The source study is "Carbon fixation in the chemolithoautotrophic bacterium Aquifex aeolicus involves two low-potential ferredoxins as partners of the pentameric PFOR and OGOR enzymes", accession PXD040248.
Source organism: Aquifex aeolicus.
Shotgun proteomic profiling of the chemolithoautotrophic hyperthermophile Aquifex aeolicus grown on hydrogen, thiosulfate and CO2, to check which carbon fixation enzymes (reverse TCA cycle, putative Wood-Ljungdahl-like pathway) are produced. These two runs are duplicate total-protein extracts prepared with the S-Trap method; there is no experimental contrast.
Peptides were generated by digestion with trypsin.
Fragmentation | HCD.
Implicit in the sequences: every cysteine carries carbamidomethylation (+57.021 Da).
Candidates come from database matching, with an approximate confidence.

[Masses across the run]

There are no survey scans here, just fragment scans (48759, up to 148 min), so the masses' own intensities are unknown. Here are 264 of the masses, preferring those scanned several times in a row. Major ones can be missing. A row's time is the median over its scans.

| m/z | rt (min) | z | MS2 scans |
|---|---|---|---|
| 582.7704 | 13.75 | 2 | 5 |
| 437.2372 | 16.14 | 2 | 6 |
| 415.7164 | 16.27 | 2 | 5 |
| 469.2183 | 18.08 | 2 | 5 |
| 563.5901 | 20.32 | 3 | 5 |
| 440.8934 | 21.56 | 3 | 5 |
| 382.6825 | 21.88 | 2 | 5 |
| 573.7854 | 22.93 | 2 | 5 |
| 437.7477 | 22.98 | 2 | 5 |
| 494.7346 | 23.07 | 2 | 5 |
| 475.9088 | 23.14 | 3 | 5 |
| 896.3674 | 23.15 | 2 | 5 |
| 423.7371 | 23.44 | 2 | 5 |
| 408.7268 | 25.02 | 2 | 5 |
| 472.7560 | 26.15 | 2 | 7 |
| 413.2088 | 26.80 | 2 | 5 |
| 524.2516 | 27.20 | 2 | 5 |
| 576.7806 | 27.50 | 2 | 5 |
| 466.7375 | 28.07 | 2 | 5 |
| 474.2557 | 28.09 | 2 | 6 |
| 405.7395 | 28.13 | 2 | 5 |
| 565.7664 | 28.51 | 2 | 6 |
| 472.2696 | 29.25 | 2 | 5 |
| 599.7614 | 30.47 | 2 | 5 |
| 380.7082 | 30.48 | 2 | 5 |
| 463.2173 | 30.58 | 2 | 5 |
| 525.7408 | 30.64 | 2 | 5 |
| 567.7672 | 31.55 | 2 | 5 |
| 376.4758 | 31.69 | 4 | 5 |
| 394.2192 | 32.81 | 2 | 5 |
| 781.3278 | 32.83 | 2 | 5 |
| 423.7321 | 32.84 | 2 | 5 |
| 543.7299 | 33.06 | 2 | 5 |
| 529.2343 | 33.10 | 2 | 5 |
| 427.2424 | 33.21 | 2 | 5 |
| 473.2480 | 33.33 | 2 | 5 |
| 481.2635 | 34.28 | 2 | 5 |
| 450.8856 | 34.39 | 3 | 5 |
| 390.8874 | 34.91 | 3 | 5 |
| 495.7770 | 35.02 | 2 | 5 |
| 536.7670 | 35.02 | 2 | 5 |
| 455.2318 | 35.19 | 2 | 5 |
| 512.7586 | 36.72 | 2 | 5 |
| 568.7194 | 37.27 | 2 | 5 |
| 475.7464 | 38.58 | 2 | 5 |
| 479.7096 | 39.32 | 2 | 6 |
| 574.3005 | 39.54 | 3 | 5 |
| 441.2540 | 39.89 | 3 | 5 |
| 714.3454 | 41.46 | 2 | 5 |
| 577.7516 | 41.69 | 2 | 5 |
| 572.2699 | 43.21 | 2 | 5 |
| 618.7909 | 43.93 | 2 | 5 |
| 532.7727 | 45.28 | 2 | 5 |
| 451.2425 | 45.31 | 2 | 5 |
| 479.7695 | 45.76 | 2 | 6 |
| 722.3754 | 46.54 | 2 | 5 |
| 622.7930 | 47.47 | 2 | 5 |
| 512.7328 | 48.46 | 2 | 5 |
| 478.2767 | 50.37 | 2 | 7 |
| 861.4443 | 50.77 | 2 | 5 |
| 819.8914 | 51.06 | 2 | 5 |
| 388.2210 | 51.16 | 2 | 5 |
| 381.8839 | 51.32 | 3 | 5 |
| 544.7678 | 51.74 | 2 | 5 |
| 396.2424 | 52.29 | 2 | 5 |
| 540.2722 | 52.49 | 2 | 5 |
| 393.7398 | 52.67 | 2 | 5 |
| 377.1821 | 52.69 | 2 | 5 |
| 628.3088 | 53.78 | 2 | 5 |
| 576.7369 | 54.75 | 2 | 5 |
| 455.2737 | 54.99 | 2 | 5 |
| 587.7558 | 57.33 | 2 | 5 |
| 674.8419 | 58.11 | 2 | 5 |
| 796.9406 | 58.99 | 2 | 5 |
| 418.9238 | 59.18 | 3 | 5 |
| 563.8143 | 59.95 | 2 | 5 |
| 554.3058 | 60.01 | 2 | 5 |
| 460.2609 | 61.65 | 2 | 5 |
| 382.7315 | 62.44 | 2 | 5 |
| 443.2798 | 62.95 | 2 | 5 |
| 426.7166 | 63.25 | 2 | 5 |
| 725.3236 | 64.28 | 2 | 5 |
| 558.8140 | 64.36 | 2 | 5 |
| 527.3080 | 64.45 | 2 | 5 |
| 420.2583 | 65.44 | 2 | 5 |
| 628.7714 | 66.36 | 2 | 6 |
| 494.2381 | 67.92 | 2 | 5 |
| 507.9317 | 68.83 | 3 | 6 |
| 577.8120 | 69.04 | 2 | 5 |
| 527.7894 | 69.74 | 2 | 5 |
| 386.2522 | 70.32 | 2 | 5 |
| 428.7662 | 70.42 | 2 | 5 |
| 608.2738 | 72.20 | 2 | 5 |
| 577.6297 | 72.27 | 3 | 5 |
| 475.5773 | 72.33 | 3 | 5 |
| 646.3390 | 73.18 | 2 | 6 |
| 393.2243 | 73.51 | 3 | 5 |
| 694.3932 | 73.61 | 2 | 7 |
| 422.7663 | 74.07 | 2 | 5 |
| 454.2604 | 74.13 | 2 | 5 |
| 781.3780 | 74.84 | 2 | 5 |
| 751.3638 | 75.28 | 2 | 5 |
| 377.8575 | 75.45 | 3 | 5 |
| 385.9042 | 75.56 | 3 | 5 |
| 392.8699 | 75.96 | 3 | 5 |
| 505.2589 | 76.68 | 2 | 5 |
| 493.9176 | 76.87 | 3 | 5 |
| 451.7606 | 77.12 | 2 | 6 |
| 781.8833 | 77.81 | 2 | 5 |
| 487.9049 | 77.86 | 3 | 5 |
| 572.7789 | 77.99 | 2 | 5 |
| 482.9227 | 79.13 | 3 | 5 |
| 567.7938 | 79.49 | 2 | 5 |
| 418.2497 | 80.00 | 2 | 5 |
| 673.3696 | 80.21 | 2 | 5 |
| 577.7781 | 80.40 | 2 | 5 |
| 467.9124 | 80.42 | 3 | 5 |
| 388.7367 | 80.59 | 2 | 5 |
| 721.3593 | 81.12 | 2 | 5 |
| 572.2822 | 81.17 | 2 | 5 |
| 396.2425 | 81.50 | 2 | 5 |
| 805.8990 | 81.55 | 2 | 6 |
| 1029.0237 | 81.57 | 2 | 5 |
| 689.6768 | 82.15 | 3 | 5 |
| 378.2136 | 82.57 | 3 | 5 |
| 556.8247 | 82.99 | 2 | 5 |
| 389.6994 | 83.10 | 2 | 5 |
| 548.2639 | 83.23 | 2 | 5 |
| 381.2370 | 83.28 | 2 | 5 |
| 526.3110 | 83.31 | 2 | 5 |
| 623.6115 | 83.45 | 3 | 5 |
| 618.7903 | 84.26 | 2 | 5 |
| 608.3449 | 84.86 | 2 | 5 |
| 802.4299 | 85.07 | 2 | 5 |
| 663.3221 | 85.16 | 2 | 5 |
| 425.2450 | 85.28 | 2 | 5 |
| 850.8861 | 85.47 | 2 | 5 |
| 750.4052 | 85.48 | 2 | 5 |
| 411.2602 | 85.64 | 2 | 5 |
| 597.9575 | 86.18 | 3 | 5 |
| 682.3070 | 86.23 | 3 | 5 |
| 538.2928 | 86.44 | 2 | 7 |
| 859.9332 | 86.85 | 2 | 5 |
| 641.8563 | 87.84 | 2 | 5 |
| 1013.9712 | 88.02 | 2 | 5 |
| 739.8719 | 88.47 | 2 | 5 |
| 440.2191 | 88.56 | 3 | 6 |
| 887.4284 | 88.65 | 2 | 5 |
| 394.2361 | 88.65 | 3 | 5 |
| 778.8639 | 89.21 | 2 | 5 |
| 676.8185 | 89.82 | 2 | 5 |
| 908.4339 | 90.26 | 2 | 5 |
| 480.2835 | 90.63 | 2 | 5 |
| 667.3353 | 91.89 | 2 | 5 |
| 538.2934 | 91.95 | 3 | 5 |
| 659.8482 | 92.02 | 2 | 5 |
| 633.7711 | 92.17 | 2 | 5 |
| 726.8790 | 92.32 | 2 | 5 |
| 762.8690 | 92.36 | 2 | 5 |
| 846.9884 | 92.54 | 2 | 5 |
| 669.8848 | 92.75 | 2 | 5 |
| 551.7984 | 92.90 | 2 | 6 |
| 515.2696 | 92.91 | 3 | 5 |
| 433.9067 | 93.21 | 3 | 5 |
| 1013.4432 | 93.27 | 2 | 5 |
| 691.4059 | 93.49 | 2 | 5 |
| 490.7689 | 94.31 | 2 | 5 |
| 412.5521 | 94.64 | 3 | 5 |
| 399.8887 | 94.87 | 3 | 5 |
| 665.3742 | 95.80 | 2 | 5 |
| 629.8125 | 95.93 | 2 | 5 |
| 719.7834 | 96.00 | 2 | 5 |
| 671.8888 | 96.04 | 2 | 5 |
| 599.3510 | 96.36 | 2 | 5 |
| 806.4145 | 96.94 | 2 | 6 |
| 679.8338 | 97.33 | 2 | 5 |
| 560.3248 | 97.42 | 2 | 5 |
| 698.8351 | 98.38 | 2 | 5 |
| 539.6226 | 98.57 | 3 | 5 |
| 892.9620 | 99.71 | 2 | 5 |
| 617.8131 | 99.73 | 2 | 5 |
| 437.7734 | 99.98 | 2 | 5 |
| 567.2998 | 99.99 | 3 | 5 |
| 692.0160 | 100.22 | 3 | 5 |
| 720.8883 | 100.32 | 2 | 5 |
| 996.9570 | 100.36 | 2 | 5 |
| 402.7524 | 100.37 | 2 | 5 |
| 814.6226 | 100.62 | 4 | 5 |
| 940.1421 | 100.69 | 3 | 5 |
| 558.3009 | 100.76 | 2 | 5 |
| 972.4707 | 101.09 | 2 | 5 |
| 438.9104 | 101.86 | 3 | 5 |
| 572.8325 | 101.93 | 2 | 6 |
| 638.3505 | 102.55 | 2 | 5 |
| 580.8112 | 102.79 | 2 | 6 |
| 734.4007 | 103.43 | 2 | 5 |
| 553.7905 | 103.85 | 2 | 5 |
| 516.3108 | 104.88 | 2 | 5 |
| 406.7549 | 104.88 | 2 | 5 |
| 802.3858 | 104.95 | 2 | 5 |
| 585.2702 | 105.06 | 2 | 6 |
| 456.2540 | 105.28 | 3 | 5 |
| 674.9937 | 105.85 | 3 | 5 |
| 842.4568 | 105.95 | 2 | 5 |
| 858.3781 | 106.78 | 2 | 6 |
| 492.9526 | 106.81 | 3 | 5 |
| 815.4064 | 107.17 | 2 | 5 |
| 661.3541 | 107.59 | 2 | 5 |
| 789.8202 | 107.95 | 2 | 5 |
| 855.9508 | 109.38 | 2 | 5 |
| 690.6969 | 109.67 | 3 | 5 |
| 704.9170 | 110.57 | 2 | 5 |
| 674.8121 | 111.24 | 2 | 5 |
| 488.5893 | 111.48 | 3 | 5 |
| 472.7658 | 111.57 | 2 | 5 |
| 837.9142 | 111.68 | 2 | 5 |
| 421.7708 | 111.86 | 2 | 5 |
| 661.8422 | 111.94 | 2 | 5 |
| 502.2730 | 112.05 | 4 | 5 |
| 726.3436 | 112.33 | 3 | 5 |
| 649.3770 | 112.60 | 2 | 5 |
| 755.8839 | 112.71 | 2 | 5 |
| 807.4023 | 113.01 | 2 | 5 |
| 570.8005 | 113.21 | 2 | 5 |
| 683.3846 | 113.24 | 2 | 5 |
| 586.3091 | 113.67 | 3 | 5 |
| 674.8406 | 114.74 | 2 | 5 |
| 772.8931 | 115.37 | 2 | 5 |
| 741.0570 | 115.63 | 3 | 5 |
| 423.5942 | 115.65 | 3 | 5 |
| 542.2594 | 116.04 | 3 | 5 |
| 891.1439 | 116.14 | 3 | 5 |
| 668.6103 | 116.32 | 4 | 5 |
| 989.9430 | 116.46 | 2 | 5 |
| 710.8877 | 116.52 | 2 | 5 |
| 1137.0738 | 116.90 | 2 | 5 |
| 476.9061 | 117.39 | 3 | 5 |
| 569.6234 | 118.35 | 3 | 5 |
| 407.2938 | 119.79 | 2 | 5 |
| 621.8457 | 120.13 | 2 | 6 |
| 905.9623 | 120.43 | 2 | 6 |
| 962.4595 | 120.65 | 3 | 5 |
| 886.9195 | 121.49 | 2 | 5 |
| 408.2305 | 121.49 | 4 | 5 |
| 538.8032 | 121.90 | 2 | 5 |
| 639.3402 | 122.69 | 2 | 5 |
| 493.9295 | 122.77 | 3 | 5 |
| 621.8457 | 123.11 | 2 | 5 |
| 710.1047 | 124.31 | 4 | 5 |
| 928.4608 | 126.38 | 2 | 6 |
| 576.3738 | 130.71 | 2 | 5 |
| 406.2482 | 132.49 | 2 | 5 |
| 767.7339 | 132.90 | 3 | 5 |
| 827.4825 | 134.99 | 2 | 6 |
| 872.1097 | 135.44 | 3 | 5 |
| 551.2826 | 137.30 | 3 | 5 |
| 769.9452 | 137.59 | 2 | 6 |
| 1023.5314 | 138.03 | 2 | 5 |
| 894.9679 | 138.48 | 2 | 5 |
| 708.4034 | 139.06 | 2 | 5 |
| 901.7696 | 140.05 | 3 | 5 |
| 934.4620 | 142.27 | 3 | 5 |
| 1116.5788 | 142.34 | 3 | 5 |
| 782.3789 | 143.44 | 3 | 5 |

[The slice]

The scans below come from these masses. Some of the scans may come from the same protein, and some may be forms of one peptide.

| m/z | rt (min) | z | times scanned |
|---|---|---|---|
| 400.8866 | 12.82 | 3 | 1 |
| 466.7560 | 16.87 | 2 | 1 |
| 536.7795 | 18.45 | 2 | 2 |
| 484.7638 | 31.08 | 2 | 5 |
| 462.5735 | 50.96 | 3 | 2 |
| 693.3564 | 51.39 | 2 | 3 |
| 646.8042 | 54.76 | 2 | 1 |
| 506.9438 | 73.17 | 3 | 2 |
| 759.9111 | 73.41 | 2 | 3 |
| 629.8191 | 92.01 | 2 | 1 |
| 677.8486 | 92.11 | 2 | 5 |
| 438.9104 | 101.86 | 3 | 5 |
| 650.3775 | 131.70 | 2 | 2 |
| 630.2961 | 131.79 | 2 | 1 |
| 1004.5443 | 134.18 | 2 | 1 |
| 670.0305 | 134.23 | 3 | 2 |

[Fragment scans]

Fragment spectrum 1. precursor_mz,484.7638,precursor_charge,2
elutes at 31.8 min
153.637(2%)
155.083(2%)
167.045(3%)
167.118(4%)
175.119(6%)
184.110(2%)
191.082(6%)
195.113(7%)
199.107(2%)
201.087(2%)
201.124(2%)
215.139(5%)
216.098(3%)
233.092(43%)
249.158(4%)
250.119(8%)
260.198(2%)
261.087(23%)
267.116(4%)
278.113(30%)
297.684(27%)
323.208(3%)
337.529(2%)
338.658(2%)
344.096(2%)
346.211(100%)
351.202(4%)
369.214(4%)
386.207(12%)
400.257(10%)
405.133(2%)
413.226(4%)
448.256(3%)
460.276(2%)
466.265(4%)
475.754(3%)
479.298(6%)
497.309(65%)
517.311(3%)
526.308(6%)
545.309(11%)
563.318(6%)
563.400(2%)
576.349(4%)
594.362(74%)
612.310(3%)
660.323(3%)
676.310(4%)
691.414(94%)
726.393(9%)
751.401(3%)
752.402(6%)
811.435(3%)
Peaks accounted for:
y4: 400.257
y5 +P: 497.309
y5++: 249.158
y6 +P: 594.362
y6++: 297.684
y7 +P: 691.414
y7++: 346.211
b2 +YN: 278.113
b2-NH3: 261.087
a2: 250.119
p-H2O++: 475.754
int. PG: 155.083
int. PP-CO: 167.118
int. PP: 195.113
int. PPGV: 351.202
int. PPPGV: 448.256
int. PPPPGV: 545.309
Sequences that fit:
  YNPPPPGVK (prob. 99%)
Source protein: Adenylate kinase (adk, O66490)

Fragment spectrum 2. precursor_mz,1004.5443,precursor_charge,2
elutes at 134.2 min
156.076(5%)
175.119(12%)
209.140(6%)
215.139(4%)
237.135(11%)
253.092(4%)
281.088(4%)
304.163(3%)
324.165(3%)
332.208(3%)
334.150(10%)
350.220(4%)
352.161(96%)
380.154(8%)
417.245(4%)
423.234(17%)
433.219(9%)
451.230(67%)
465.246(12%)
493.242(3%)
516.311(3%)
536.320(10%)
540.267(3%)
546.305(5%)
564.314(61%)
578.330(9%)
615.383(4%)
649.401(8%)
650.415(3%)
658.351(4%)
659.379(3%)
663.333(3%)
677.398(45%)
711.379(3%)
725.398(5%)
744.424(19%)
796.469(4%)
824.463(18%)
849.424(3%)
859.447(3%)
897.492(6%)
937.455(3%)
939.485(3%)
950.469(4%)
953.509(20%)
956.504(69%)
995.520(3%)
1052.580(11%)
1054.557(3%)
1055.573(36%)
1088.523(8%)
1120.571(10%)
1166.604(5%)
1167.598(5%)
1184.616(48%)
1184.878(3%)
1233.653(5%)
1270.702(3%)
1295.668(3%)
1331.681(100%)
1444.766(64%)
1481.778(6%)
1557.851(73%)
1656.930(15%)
Peaks accounted for:
y1 +R: 175.119
y2 +E: 304.163
y3 +I: 417.245
y4 +V: 516.311
y5 +V: 615.383
y6 +E: 744.424
y7 +D: 859.447
y8 +P: 956.504
y9 +V: 1055.573
y10 +E: 1184.616
y11 +F: 1331.681
y12 +L: 1444.766
y13 +L: 1557.851
y14 +V: 1656.930
y15++ +H: 897.492
b3 +VDH: 352.161
b4 +V: 451.230
b5 +L: 564.314
b6 +L: 677.398
b7 +F: 824.463
b8 +E: 953.509
b9 +V: 1052.580
y8-NH3: 939.485
y10-H2O: 1166.604
y10-NH3: 1167.598
b3-H2O: 334.150
b4-H2O: 433.219
b5-H2O: 546.305
a3: 324.165
a4: 423.234
a5: 536.320
a6: 649.401
a7: 796.469
int. HV-CO: 209.140
int. HV: 237.135
int. DH: 253.092
int. HVL: 350.220
int. DHVL: 465.246
int. PDEVV: 540.267
Sequences that fit:
  VDHVLLFEVPDEVVIER (prob. 99%)
Source protein: Adenylate kinase (adk, O66490)

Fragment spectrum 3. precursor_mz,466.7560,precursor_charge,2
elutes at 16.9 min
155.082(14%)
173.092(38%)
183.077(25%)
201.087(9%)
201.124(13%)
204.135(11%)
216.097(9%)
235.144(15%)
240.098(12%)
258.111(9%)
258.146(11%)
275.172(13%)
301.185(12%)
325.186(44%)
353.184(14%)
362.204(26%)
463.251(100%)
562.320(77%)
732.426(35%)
Peaks accounted for:
y2 +QK: 275.172
y3 +S: 362.204
y4 +T: 463.251
y5 +V: 562.320
y7 +GL: 732.426
b2 +EA: 201.087
b3 +G: 258.111
y2-NH3: 258.146
b2-H2O: 183.077
b3-H2O: 240.098
b4-H2O: 353.184
a2: 173.092
int. VT: 201.124
int. SQ: 216.097
Sequences that fit:
  EAGLVTSQK (prob. 99%)
Source protein: Transcriptional regulator (ArsR family) (arsR, O67394)

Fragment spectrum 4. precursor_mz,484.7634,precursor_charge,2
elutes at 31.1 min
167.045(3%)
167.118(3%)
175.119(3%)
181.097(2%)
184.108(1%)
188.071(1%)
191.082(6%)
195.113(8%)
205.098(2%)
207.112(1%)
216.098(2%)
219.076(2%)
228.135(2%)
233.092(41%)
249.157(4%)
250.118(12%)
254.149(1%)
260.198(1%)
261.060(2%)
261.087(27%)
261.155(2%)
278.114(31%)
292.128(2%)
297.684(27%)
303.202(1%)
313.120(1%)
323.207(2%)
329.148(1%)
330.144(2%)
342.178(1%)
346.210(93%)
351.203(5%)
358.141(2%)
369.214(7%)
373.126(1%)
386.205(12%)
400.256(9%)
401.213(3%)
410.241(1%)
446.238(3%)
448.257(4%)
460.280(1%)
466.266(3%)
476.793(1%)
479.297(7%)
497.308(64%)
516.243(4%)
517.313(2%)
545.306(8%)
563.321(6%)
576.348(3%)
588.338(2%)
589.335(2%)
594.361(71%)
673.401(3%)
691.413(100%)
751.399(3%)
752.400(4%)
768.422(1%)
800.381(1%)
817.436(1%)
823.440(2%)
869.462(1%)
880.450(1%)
Same precursor as scan 1. Shared peaks include that scan's b2, y4, y5, y5++, y6, y6++, y7 and y7++.
Peaks accounted for:
y3 +GVK: 303.202
y4 +P: 400.256
y5 +P: 497.308
y5++: 249.157
y6 +P: 594.361
y6++: 297.684
y7 +P: 691.413
y7++: 346.210
b2 +YN: 278.114
b2-NH3: 261.087
b3-NH3: 358.141
a2: 250.118
int. PP-CO: 167.118
int. PP: 195.113
int. PGV: 254.149
int. PPGV: 351.203
int. PPPPG: 446.238
int. PPPGV: 448.257
int. PPPPGV: 545.306
Sequences that fit:
  YNPPPPGVK (prob. 99%)
Source protein: Adenylate kinase (adk, O66490)

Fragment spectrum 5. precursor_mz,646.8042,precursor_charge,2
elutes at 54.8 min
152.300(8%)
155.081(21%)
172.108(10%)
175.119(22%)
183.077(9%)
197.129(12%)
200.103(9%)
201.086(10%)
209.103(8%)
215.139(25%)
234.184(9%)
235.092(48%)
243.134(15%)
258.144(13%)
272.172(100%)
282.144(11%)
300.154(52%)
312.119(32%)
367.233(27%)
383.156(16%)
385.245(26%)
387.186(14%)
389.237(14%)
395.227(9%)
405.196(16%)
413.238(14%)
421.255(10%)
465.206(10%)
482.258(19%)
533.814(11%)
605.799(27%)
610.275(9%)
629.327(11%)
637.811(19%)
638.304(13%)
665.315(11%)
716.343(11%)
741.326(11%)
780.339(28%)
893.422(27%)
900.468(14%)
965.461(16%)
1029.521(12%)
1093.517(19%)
Peaks accounted for:
y3 +LEK: 389.237
y5 +EM[Oxidation]: 665.315
y6 +D: 780.339
y7 +L: 893.422
y9 +EA: 1093.517
b2 +QA: 200.103
y2-H2O: 258.144
y6-CH4SO: 716.343
y8-CH4SO: 900.468
b2-NH3: 183.077
b3-NH3: 312.119
b4-NH3: 383.156
b6-H2O: 610.275
a2: 172.108
int. ALD: 300.154
Sequences that fit:
  QAEALDEM[Oxidation]LEK (prob. 99%)
Source protein: Adenylate kinase (adk, O66490)

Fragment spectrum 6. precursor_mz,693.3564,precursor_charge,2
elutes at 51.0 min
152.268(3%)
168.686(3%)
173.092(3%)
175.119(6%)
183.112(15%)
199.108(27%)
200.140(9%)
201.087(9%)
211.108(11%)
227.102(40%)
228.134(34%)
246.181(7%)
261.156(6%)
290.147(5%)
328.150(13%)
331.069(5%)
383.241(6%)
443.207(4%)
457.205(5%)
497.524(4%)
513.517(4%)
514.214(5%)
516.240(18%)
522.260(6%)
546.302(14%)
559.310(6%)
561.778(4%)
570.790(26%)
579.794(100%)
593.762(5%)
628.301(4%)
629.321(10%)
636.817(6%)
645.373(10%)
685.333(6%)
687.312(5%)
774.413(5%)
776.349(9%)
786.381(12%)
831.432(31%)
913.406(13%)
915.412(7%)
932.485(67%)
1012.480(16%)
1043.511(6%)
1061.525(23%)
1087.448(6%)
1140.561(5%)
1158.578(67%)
Peaks accounted for:
y2 +VK: 246.181
y3 +H: 383.241
y4 +Y: 546.302
y5 +V: 645.373
y6 +E: 774.413
y7 +G: 831.432
y8 +T: 932.485
y9 +E: 1061.525
y10 +P: 1158.578
y10++: 579.794
y11++ +N: 636.817
b2 +IN: 228.134
y9-H2O: 1043.511
y9-H2O++: 522.260
y10-H2O: 1140.561
y10-H2O++: 570.790
y11-NH3++: 628.301
b2-NH3: 211.108
a2: 200.140
int. PE-CO: 199.108
int. PE: 227.102
int. PET: 328.150
int. PETGE: 514.214
Sequences that fit:
  INPETGEVYHVK (prob. 99%)
Source protein: Adenylate kinase (adk, O66490)

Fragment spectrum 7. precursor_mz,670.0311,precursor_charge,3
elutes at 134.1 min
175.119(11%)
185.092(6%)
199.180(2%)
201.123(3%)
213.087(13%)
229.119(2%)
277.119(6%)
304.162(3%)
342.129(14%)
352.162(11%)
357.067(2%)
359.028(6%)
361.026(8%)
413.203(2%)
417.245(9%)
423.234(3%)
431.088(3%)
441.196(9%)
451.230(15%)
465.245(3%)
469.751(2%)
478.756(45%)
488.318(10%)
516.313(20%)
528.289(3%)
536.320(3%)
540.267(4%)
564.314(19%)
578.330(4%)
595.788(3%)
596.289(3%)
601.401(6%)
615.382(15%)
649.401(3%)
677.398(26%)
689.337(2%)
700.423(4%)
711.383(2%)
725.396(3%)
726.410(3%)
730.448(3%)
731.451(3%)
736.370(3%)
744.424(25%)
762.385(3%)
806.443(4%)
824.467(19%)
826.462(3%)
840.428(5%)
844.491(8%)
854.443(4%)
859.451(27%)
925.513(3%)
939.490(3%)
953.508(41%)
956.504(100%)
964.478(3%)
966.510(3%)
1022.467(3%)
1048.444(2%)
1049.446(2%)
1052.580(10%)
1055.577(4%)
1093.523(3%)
The same neutral mass as scan 2, in a different charge state and at about the same time. Shared peaks include scan 2's y2, y3, y4, y5, y6, y7, y8 and y9.
Peaks accounted for:
y1 +R: 175.119
y2 +E: 304.162
y3 +I: 417.245
y4 +V: 516.313
y5 +V: 615.382
y6 +E: 744.424
y7 +D: 859.451
y8 +P: 956.504
y8++: 478.756
y9 +V: 1055.577
y9++: 528.289
b3 +VDH: 352.162
b4 +V: 451.230
b5 +L: 564.314
b6 +L: 677.398
b7 +F: 824.467
b8 +E: 953.508
b9 +V: 1052.580
y6-H2O: 726.410
y8-H2O++: 469.751
a4: 423.234
a5: 536.320
a6: 649.401
a8: 925.513
int. PD-CO: 185.092
int. EV-CO: 201.123
int. PD: 213.087
int. EV: 229.119
int. FE: 277.119
int. PDE: 342.129
int. EVPD: 441.196
int. DHVL: 465.245
int. PDEVV: 540.267
Sequences that fit:
  VDHVLLFEVPDEVVIER (prob. 99%)
Source protein: Adenylate kinase (adk, O66490)
Likely co-fragmented peptide: M[Oxidation]TGLDHETFLNELSLLR (3+, m/z 669.01): y4 488.318, y5 601.401, y6 730.448, y7 844.491, b9 1048.444

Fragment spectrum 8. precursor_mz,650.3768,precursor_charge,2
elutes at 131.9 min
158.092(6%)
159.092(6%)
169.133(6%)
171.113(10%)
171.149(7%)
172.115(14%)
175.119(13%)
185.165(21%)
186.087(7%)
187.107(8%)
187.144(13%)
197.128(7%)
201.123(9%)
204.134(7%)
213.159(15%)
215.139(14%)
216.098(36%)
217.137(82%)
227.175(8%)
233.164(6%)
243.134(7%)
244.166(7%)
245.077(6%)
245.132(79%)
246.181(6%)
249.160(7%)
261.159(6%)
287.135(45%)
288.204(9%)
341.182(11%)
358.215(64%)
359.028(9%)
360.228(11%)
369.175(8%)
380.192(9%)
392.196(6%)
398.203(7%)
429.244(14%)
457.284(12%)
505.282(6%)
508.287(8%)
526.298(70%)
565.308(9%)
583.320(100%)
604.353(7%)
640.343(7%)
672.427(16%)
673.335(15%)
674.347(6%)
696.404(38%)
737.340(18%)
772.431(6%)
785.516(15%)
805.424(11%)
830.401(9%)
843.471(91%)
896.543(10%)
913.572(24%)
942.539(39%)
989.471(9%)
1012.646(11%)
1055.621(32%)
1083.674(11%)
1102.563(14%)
Peaks accounted for:
y2 +GK: 204.134
y5 +PGA: 429.244
y6 +P: 526.298
y7 +G: 583.320
y8 +L: 696.404
y9 +F: 843.471
y10 +V: 942.539
y11 +L: 1055.621
b2 +MI: 245.132
b3 +L: 358.215
b4 +V: 457.284
b5 +F: 604.353
y2-NH3: 187.107
a2: 217.137
int. LG: 171.113
int. LV-CO: 185.165
int. GAG: 186.087
int. LV: 213.159
int. IL: 227.175
int. FL-CO: 233.164
int. FL: 261.159
int. LVF: 360.228
int. PPGAG: 380.192
Sequences that fit:
  MILVFLGPPGAGK (prob. 99%)
Source protein: Adenylate kinase (adk, O66490)

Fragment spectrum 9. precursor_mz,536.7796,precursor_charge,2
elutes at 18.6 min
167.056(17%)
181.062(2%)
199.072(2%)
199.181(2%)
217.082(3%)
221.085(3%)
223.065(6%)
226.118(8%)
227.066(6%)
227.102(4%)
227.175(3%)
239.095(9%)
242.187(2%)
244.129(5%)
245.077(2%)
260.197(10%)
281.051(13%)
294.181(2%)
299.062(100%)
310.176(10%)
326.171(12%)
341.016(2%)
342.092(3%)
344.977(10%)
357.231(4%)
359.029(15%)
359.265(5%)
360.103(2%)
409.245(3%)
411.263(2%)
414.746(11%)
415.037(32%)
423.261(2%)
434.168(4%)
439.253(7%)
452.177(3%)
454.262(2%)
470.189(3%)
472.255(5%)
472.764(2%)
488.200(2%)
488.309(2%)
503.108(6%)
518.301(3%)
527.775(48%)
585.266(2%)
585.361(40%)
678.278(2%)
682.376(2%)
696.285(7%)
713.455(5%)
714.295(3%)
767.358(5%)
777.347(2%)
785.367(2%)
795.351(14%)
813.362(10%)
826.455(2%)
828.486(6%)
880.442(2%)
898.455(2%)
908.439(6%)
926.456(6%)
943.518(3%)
Peaks accounted for:
y2 +IK: 260.197
y3 +V: 359.265
y4 +E: 488.309
y5 +P: 585.361
y6 +K: 713.455
y6++: 357.231
y7 +D: 828.486
y7++: 414.746
y8 +D: 943.518
y8++: 472.255
b2 +ED: 245.077
b3 +D: 360.103
b4 +K: 488.200
b6 +PE: 714.295
b7 +V: 813.362
b8 +I: 926.456
y2-H2O: 242.187
b2-H2O: 227.066
b3-H2O: 342.092
b4-H2O: 470.189
b6-H2O: 696.285
b7-H2O: 795.351
b8-H2O: 908.439
a2: 217.082
a7: 785.367
a8: 898.455
p-H2O++: 527.775
int. PEV: 326.171
int. PEVI: 439.253
Sequences that fit:
  EDDKPEVIK (prob. 99%)
Source protein: Adenylate kinase (adk, O66490)

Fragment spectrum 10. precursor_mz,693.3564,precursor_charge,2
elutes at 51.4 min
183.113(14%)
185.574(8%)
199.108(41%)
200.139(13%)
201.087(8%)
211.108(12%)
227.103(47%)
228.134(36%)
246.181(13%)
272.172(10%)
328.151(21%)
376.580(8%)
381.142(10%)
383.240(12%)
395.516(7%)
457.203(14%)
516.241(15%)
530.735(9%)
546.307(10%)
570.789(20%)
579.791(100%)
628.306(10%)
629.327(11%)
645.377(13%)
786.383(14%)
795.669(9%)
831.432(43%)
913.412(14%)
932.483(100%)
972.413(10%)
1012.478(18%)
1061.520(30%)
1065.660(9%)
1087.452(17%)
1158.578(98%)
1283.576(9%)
Same precursor as scan 6 and at about the same time. Shared peaks include that scan's y3, y4, y5, y7, y8, y9, y10 and y10++.
Peaks accounted for:
y2 +VK: 246.181
y3 +H: 383.240
y4 +Y: 546.307
y5 +V: 645.377
y7 +GE: 831.432
y8 +T: 932.483
y9 +E: 1061.520
y10 +P: 1158.578
y10++: 579.791
b2 +IN: 228.134
y10-H2O++: 570.789
y11-NH3++: 628.306
b2-NH3: 211.108
a2: 200.139
int. PE-CO: 199.108
int. PE: 227.103
int. PET: 328.151
Sequences that fit:
  INPETGEVYHVK (prob. 99%)
Source protein: Adenylate kinase (adk, O66490)

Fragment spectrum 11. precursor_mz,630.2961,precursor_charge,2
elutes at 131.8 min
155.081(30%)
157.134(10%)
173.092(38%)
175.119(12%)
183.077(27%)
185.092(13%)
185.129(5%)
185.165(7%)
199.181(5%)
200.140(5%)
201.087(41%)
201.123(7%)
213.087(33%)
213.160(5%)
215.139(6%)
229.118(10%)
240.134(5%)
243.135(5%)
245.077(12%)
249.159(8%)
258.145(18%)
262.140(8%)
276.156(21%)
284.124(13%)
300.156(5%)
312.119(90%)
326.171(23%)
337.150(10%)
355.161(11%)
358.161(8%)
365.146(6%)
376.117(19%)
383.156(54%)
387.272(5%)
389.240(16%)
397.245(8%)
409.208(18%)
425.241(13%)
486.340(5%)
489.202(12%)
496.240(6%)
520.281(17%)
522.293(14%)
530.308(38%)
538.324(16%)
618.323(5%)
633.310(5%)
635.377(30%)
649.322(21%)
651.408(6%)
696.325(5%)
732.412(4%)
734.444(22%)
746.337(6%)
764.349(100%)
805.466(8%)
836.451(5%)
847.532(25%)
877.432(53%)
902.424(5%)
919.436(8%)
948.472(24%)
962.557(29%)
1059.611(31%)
Peaks accounted for:
y2 +EK: 276.156
y3 +L: 389.240
y4 +M: 520.281
y5 +E: 649.322
y6 +D: 764.349
y7 +L: 877.432
y8 +A: 948.472
b2 +[Gln->pyro-Glu]-QA: 183.077
b3 +E: 312.119
b4 +A: 383.156
b5 +L: 496.240
y2-H2O: 258.145
y6-H2O: 746.337
b4-H2O: 365.146
a2: 155.081
a3: 284.124
a4: 355.161
int. AL-CO: 157.134
int. AL: 185.129
int. LD-CO: 201.123
int. LE-CO: 215.139
int. LD: 229.118
int. LE: 243.135
int. DE: 245.077
int. ALD: 300.156
int. LDE: 358.161
int. DEM: 376.117
int. LDEM: 489.202
Sequences that fit:
  [Gln->pyro-Glu]-QAEALDEMLEK (prob. 99%)
Source protein: Adenylate kinase (adk, O66490)
Likely co-fragmented peptide: AEPDLVLIFDK (2+, m/z 630.35): b2 201.087, y2 262.140, y3 409.208, y4 522.293, y5 635.377, y6 734.444, y7 847.532, y8 962.557, y9 1059.611

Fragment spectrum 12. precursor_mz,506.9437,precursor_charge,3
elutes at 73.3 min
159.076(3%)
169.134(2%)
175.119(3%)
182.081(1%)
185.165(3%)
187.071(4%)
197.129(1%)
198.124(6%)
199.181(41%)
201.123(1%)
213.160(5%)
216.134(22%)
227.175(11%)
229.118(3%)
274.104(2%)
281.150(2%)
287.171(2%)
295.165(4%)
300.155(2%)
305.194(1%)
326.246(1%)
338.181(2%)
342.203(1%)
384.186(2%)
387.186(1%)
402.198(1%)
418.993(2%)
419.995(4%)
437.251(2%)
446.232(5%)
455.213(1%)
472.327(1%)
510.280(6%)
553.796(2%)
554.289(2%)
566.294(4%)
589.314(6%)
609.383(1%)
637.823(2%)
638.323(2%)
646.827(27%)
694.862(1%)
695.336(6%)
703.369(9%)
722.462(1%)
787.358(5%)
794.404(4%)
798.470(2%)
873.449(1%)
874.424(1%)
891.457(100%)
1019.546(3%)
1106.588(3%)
Peaks accounted for:
y1 +R: 175.119
y2 +Y: 338.181
y3 +V: 437.251
y4 +E: 566.294
y5 +E: 695.336
y6 +V: 794.404
y7 +P: 891.457
y7++: 446.232
y8 +K: 1019.546
y8++: 510.280
y9 +S: 1106.588
y9++: 553.796
y10++ +A: 589.314
y11++ +D: 646.827
y12++ +I: 703.369
b2 +II: 227.175
b3 +D: 342.203
y7-H2O: 873.449
y7-NH3: 874.424
y11-H2O++: 637.823
y12-NH3++: 694.862
a2: 199.181
int. AS: 159.076
int. PV-CO: 169.134
int. DA: 187.071
int. PV: 197.129
int. SK-H2O: 198.124
int. ID-CO: 201.123
int. SK: 216.134
int. ID: 229.118
int. DAS: 274.104
int. ASK: 287.171
int. IDA: 300.155
int. IDAS: 387.186
int. DASK: 402.198
int. PVEE: 455.213
y11-H2O++ 13C: 638.323
Sequences that fit:
  IIDASKPVEEVYR (prob. 99%)
Source protein: Adenylate kinase (adk, O66490)

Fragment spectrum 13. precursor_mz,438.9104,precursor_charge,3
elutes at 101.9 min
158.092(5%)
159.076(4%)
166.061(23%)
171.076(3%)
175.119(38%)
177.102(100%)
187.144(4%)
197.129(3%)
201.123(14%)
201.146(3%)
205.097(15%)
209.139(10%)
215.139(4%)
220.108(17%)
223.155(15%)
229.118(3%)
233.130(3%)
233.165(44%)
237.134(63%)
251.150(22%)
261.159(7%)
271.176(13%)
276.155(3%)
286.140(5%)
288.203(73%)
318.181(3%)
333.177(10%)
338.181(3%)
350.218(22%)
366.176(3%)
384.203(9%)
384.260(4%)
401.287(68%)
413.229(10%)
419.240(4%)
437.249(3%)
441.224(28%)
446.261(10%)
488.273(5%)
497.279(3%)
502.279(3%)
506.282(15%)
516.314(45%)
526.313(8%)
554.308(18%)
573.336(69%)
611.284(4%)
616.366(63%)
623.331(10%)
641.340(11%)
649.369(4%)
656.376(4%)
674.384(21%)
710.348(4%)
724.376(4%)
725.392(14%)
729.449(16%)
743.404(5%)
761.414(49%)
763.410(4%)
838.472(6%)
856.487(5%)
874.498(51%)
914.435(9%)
Peaks accounted for:
y1 +R: 175.119
y2 +L: 288.203
y3 +I: 401.287
y3++: 201.146
y4 +D: 516.314
y5 +G: 573.336
y6 +T: 674.384
y7 +S: 761.414
y8 +I: 874.498
y9++ +H: 506.282
b2 +GF: 205.097
b4 +VH: 441.224
b5 +I: 554.308
b6 +S: 641.340
b9 +TGD: 914.435
y1-NH3: 158.092
y2-NH3: 271.176
y3-NH3: 384.260
y6-H2O: 656.376
y7-H2O: 743.404
y8-H2O: 856.487
y9-H2O++: 497.279
b6-H2O: 623.331
b7-H2O: 724.376
a2: 177.102
a4: 413.229
a5: 526.313
int. TG: 159.076
int. IS: 201.123
int. VH-CO: 209.139
int. HI-CO: 223.155
int. DI: 229.118
int. VH: 237.134
int. HI: 251.150
int. GDI: 286.140
int. HIS: 338.181
int. VHI: 350.218
int. FVH: 384.203
int. VHIS: 437.249
Sequences that fit:
  GFVHISTGDILR (prob. 99%)
Source protein: Adenylate kinase (adk, O66490)

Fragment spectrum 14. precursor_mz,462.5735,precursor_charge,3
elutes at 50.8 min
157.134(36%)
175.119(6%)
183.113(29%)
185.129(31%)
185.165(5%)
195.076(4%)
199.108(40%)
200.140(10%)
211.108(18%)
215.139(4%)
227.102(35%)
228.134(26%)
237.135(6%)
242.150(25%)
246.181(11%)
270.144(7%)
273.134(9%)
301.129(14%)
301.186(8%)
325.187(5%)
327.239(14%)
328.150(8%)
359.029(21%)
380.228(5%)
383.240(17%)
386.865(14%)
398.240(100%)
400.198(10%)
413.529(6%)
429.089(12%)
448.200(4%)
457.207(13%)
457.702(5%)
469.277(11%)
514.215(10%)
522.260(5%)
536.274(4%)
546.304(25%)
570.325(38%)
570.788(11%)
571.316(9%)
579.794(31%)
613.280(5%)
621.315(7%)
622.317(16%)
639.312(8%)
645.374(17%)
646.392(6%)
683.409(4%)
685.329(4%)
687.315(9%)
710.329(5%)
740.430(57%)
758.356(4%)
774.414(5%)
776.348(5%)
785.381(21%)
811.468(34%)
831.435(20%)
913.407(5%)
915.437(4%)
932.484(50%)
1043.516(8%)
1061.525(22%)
The same neutral mass as scan 6, at another charge and at about the same time. The peaks in common include that scan's y3, y4, y5, y6, y7, y8, y9 and y10++.
Peaks accounted for:
y2 +VK: 246.181
y3 +H: 383.240
y4 +Y: 546.304
y5 +V: 645.374
y6 +E: 774.414
y7 +G: 831.435
y8 +T: 932.484
y9 +E: 1061.525
y10++ +P: 579.794
y10+++: 386.865
b2 +IN: 228.134
b3 +P: 325.187
y9-H2O: 1043.516
y9-H2O++: 522.260
y10-H2O++: 570.788
b2-NH3: 211.108
a2: 200.140
int. PET: 328.150
int. VYH: 400.198
int. PETGE: 514.215
int. PETGEV: 613.280
Sequences that fit:
  INPETGEVYHVK (prob. 99%)
Source protein: Adenylate kinase (adk, O66490)

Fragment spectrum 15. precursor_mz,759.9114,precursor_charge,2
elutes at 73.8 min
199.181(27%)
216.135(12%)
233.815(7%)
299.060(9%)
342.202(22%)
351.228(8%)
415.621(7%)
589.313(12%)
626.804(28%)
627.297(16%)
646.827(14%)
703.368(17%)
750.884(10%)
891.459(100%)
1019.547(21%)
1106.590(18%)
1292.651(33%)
The same neutral mass as scan 12, at another charge and at about the same time. Shared peaks include that scan's b3, y7, y8, y9, y10++, y11++ and y12++.
Peaks accounted for:
y7: 891.459
y8 +K: 1019.547
y9 +S: 1106.590
y10++ +A: 589.313
y11 +D: 1292.651
y11++: 646.827
y12++ +I: 703.368
b3 +IID: 342.202
a2: 199.181
int. SK: 216.135
Sequences that fit:
  IIDASKPVEEVYR (prob. 99%)
Source protein: Adenylate kinase (adk, O66490)

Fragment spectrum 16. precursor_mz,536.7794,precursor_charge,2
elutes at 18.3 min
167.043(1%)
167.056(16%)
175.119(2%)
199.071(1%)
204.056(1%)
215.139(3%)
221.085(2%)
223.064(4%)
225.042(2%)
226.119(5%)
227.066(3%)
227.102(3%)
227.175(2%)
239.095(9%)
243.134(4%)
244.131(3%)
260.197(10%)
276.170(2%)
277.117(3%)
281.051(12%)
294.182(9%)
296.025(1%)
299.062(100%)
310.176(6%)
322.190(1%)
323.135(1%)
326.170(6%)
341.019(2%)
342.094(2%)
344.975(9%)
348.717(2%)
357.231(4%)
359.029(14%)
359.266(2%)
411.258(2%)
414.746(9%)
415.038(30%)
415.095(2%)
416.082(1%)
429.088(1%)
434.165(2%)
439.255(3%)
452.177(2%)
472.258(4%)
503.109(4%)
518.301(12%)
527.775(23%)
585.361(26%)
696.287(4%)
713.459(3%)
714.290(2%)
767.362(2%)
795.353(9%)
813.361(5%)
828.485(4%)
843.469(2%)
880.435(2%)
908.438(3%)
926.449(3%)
Same precursor as scan 9 and at about the same time. The peaks in common include scan 9's y2, y3, y5, y6, y6++, y7, y7++ and y8++.
Peaks accounted for:
y2 +IK: 260.197
y3 +V: 359.266
y5 +PE: 585.361
y6 +K: 713.459
y6++: 357.231
y7 +D: 828.485
y7++: 414.746
y8++ +D: 472.258
b6: 714.290
b7 +V: 813.361
b8 +I: 926.449
y6-NH3++: 348.717
b2-H2O: 227.066
b3-H2O: 342.094
b6-H2O: 696.287
b7-H2O: 795.353
b8-H2O: 908.438
p-H2O++: 527.775
int. PEV: 326.170
int. PEVI: 439.255
Sequences that fit:
  EDDKPEVIK (prob. 99%)
Source protein: Adenylate kinase (adk, O66490)

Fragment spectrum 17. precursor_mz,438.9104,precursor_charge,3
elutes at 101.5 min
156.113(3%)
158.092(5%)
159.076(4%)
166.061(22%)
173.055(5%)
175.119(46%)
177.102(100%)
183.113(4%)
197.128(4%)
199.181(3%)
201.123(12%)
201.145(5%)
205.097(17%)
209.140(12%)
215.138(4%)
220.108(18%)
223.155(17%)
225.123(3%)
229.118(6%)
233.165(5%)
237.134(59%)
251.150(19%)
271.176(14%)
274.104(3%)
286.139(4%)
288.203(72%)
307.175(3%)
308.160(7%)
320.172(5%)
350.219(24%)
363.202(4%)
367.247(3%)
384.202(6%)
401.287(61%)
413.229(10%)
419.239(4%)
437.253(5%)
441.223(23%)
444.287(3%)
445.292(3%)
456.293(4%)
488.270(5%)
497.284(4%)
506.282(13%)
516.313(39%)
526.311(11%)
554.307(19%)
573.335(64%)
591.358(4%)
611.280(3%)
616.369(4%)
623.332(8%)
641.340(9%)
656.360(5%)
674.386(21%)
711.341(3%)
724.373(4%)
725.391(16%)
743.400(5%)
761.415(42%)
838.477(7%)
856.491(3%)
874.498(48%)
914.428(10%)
The same precursor as scan 13 and at about the same time. The peaks in common include scan 13's y3, y3++, y4, y5, y6, y7, y8 and y9++.
Peaks accounted for:
y1 +R: 175.119
y2 +L: 288.203
y3 +I: 401.287
y3++: 201.145
y4 +D: 516.313
y5 +G: 573.335
y6 +T: 674.386
y7 +S: 761.415
y8 +I: 874.498
y9++ +H: 506.282
b2 +GF: 205.097
b4 +VH: 441.223
b5 +I: 554.307
b6 +S: 641.340
b9 +TGD: 914.428
y1-NH3: 158.092
y2-NH3: 271.176
y7-H2O: 743.400
y8-H2O: 856.491
b6-H2O: 623.332
b7-H2O: 724.373
a2: 177.102
a4: 413.229
a5: 526.311
int. TG: 159.076
int. GD: 173.055
int. IS-H2O: 183.113
int. IS: 201.123
int. VH-CO: 209.140
int. HI-CO: 223.155
int. DI: 229.118
int. VH: 237.134
int. HI: 251.150
int. TGD: 274.104
int. GDI: 286.139
int. VHI: 350.219
int. FVH: 384.202
int. VHIS: 437.253
int. FVHI: 497.284
Sequences that fit:
  GFVHISTGDILR (prob. 99%)
Source protein: Adenylate kinase (adk, O66490)

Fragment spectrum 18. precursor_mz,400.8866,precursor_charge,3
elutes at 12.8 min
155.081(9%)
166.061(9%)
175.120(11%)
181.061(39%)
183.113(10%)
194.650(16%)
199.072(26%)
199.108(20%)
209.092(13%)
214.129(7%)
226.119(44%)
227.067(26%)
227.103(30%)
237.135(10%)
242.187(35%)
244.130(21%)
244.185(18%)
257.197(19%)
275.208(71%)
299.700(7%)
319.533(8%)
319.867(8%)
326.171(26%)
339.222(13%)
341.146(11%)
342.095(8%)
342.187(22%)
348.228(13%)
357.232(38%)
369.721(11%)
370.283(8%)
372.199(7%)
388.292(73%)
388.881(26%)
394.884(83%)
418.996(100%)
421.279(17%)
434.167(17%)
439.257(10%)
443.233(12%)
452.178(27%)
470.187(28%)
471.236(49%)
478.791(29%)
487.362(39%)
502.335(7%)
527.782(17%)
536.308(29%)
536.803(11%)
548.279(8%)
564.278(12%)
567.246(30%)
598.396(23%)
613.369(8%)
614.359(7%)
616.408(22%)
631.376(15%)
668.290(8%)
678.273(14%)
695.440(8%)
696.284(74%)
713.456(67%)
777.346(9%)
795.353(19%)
Against scan 9, the neutral mass is about 128.09 Da heavier. Moved by the same mass, divided by the ion's charge: that scan's y2 to 388.292 (y3 here), y3 to 487.362 (y4 here), y4 to 616.408 (y5 here), y5 to 713.456 (y6 here), y6++ to 421.279 (y7++ here).
Peaks accounted for:
y2 +KK: 275.208
y3 +I: 388.292
y3++: 194.650
y4 +V: 487.362
y4++: 244.185
y5 +E: 616.408
y6 +P: 713.456
y6++: 357.232
y7++ +K: 421.279
y8++ +D: 478.791
y8+++: 319.533
y9++ +D: 536.308
y2-H2O: 257.197
y3-H2O: 370.283
y5-H2O: 598.396
y5-H2O++: 299.700
y6-H2O: 695.440
y6-H2O++: 348.228
b2-H2O: 227.067
b3-H2O: 342.095
b4-H2O: 470.187
b5-H2O: 567.246
b6-H2O: 696.284
b7-H2O: 795.353
p-H2O+++: 394.884
int. PE-CO: 199.108
int. PE-H2O: 209.092
int. PE: 227.103
int. IK: 242.187
int. DK: 244.130
int. PEV: 326.171
int. PEVI: 439.257
y8+++ 13C: 319.867
Sequences that fit:
  EDDKPEVIKK (prob. 99%)
Source protein: Adenylate kinase (adk, O66490)
Likely co-fragmented peptide: RGQEVENLKK (3+, m/z 400.89): b2 214.129, b3 342.187, b4 471.236, y4 502.335, y5 631.376

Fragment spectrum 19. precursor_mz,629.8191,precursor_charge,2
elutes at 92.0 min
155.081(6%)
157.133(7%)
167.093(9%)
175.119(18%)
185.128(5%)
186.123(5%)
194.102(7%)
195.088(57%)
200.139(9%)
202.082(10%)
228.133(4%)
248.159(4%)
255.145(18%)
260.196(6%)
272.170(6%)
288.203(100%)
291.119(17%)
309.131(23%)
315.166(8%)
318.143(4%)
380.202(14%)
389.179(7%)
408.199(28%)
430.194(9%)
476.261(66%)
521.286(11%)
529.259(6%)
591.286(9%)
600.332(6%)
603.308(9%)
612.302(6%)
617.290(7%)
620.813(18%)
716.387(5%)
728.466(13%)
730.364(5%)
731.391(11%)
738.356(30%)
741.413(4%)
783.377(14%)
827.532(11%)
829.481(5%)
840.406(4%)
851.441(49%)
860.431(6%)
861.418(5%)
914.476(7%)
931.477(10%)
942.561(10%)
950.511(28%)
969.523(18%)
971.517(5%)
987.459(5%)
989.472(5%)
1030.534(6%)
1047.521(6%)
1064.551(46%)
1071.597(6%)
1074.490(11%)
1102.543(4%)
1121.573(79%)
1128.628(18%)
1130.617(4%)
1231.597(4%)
Peaks accounted for:
y1 +R: 175.119
y2 +P: 272.170
y4 +GF: 476.261
y5 +D: 591.286
y6 +F: 738.356
y7 +I: 851.441
y8 +V: 950.511
y9 +N: 1064.551
y10 +G: 1121.573
b2 +HG: 195.088
b3 +N: 309.131
b4 +V: 408.199
b5 +I: 521.286
b7 +FD: 783.377
b8 +G: 840.406
b9 +F: 987.459
y2-NH3: 255.145
y9-NH3: 1047.521
b3-H2O: 291.119
a2: 167.093
a4: 380.202
p-H2O++: 620.813
Sequences that fit:
  HGNVIFDGFPR (prob. 99%)
Source protein: Adenylate kinase (adk, O66490)
Likely co-fragmented peptide: KGEDVVLLDIR (2+, m/z 628.86): b2 186.123, y2 288.203, b3 315.166, b4 430.194, b5 529.259, y6 728.466, b7 741.413, y7 827.532, y8 942.561, b9 969.523, y9 1071.597, y10 1128.628

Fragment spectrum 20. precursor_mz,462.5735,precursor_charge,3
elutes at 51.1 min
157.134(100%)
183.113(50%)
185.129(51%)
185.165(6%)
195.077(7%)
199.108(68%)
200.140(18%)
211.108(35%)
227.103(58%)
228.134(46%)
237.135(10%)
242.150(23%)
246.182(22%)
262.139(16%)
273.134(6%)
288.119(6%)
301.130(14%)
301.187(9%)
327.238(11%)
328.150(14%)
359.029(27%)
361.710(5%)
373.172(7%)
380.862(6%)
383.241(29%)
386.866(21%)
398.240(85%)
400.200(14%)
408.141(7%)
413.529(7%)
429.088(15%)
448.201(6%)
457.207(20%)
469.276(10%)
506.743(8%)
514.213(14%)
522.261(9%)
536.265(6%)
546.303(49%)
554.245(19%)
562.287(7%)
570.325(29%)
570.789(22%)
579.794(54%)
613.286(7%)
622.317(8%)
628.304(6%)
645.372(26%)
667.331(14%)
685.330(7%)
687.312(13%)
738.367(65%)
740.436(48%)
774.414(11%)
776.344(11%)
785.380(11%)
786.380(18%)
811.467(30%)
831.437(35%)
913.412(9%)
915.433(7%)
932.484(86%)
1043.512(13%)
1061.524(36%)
Same precursor as scan 14 and at about the same time. Recurring here: scan 14's y4, y5, y6, y7, y8, y9, y10++ and y10+++.
Peaks accounted for:
y2 +VK: 246.182
y3 +H: 383.241
y4 +Y: 546.303
y5 +V: 645.372
y6 +E: 774.414
y7 +G: 831.437
y8 +T: 932.484
y9 +E: 1061.524
y10++ +P: 579.794
y10+++: 386.866
b2 +IN: 228.134
y9-H2O: 1043.512
y9-H2O++: 522.261
y10-H2O++: 570.789
y11-NH3++: 628.304
b2-NH3: 211.108
a2: 200.140
int. ETG: 288.119
int. PET: 328.150
int. VYH: 400.200
int. PETGE: 514.213
int. PETGEV: 613.286
Sequences that fit:
  INPETGEVYHVK (prob. 99%)
Source protein: Adenylate kinase (adk, O66490)

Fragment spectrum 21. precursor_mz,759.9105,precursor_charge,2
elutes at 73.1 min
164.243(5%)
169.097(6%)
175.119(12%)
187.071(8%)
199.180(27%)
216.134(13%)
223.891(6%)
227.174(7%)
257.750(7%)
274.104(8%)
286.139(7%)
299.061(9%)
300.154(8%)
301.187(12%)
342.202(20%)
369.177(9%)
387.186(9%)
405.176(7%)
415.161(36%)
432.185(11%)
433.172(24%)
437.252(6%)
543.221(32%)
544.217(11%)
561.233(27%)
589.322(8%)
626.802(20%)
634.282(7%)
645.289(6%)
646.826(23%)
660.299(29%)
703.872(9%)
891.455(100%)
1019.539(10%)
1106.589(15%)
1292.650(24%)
The same precursor as scan 15. The peaks in common include scan 15's b3, y7, y8, y9, y10++, y11 and y11++.
Peaks accounted for:
y1 +R: 175.119
y3 +VY: 437.252
y7: 891.455
y8 +K: 1019.539
y9 +S: 1106.589
y10++ +A: 589.322
y11 +D: 1292.650
y11++: 646.826
b2 +II: 227.174
b3 +D: 342.202
a2: 199.180
int. DA: 187.071
int. SK: 216.134
int. DAS: 274.104
int. IDA: 300.154
int. IDAS: 387.186
Sequences that fit:
  IIDASKPVEEVYR (prob. 99%)
Source protein: Adenylate kinase (adk, O66490)

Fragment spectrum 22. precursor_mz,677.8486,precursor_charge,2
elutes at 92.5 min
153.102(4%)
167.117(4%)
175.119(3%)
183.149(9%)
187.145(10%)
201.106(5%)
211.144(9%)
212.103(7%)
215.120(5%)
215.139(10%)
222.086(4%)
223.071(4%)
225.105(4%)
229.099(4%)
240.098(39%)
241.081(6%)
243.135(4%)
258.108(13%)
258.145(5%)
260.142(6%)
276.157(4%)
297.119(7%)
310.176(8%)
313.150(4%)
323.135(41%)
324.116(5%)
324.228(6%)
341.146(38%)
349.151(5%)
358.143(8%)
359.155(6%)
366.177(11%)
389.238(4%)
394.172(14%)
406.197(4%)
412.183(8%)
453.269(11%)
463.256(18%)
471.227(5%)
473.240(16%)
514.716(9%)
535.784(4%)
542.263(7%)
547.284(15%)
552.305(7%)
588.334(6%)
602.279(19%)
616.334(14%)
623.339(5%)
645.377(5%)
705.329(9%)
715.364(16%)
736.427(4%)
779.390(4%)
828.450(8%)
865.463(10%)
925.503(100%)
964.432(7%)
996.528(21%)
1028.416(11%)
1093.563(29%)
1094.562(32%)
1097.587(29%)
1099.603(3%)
Peaks accounted for:
y2 +YK: 310.176
y3 +Y: 473.240
y4 +E: 602.279
y5 +I: 715.364
y6 +L: 828.450
y7 +P: 925.503
y7++: 463.256
y8 +A: 996.528
y9 +T: 1097.587
b2 +EQ: 258.108
b3 +T: 359.155
b2-H2O: 240.098
b2-NH3: 241.081
b3-H2O: 341.146
b4-H2O: 412.183
int. PL-CO: 183.149
int. PL: 211.144
int. IE-CO: 215.139
int. IE: 243.135
int. PLI: 324.228
int. IEY: 406.197
int. PLIE: 453.269
int. PLIEY: 616.334
Sequences that fit:
  EQTAPLIEYYK (prob. 99%)
Source protein: Adenylate kinase (adk, O66490)

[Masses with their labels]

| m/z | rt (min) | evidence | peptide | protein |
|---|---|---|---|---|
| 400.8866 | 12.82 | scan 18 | EDDKPEVIKK | adk |
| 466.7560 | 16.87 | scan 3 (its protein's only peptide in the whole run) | EAGLVTSQK | arsR (rests on one peptide) |
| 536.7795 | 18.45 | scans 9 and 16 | EDDKPEVIK | adk |
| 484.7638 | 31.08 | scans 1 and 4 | YNPPPPGVK | adk |
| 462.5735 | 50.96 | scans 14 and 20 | INPETGEVYHVK | adk |
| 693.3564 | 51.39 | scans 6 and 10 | INPETGEVYHVK | adk |
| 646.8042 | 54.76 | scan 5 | QAEALDEM[Oxidation]LEK | adk |
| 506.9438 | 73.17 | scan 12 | IIDASKPVEEVYR | adk |
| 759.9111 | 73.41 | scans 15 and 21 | IIDASKPVEEVYR | adk |
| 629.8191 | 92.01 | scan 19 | HGNVIFDGFPR | adk |
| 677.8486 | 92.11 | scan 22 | EQTAPLIEYYK | adk |
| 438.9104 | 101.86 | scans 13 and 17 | GFVHISTGDILR | adk |
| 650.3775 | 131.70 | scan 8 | MILVFLGPPGAGK | adk |
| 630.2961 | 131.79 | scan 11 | [Gln->pyro-Glu]-QAEALDEMLEK | adk |
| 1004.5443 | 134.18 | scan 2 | VDHVLLFEVPDEVVIER | adk |
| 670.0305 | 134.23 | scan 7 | VDHVLLFEVPDEVVIER | adk |

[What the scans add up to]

- Scans 1, 2, 4, 5, 6, 7, 8, 9, 10, 11, 12, 13, 14, 15, 16, 17, 18, 19, 20, 21 and 22: 11 peptides of Adenylate kinase (adk, O66490). These scans cover residues 1-13, 25-36, 75-85, 89-99, 104-120, 126-146, 151-160, 167-177 and 184-196 of its 206 residues.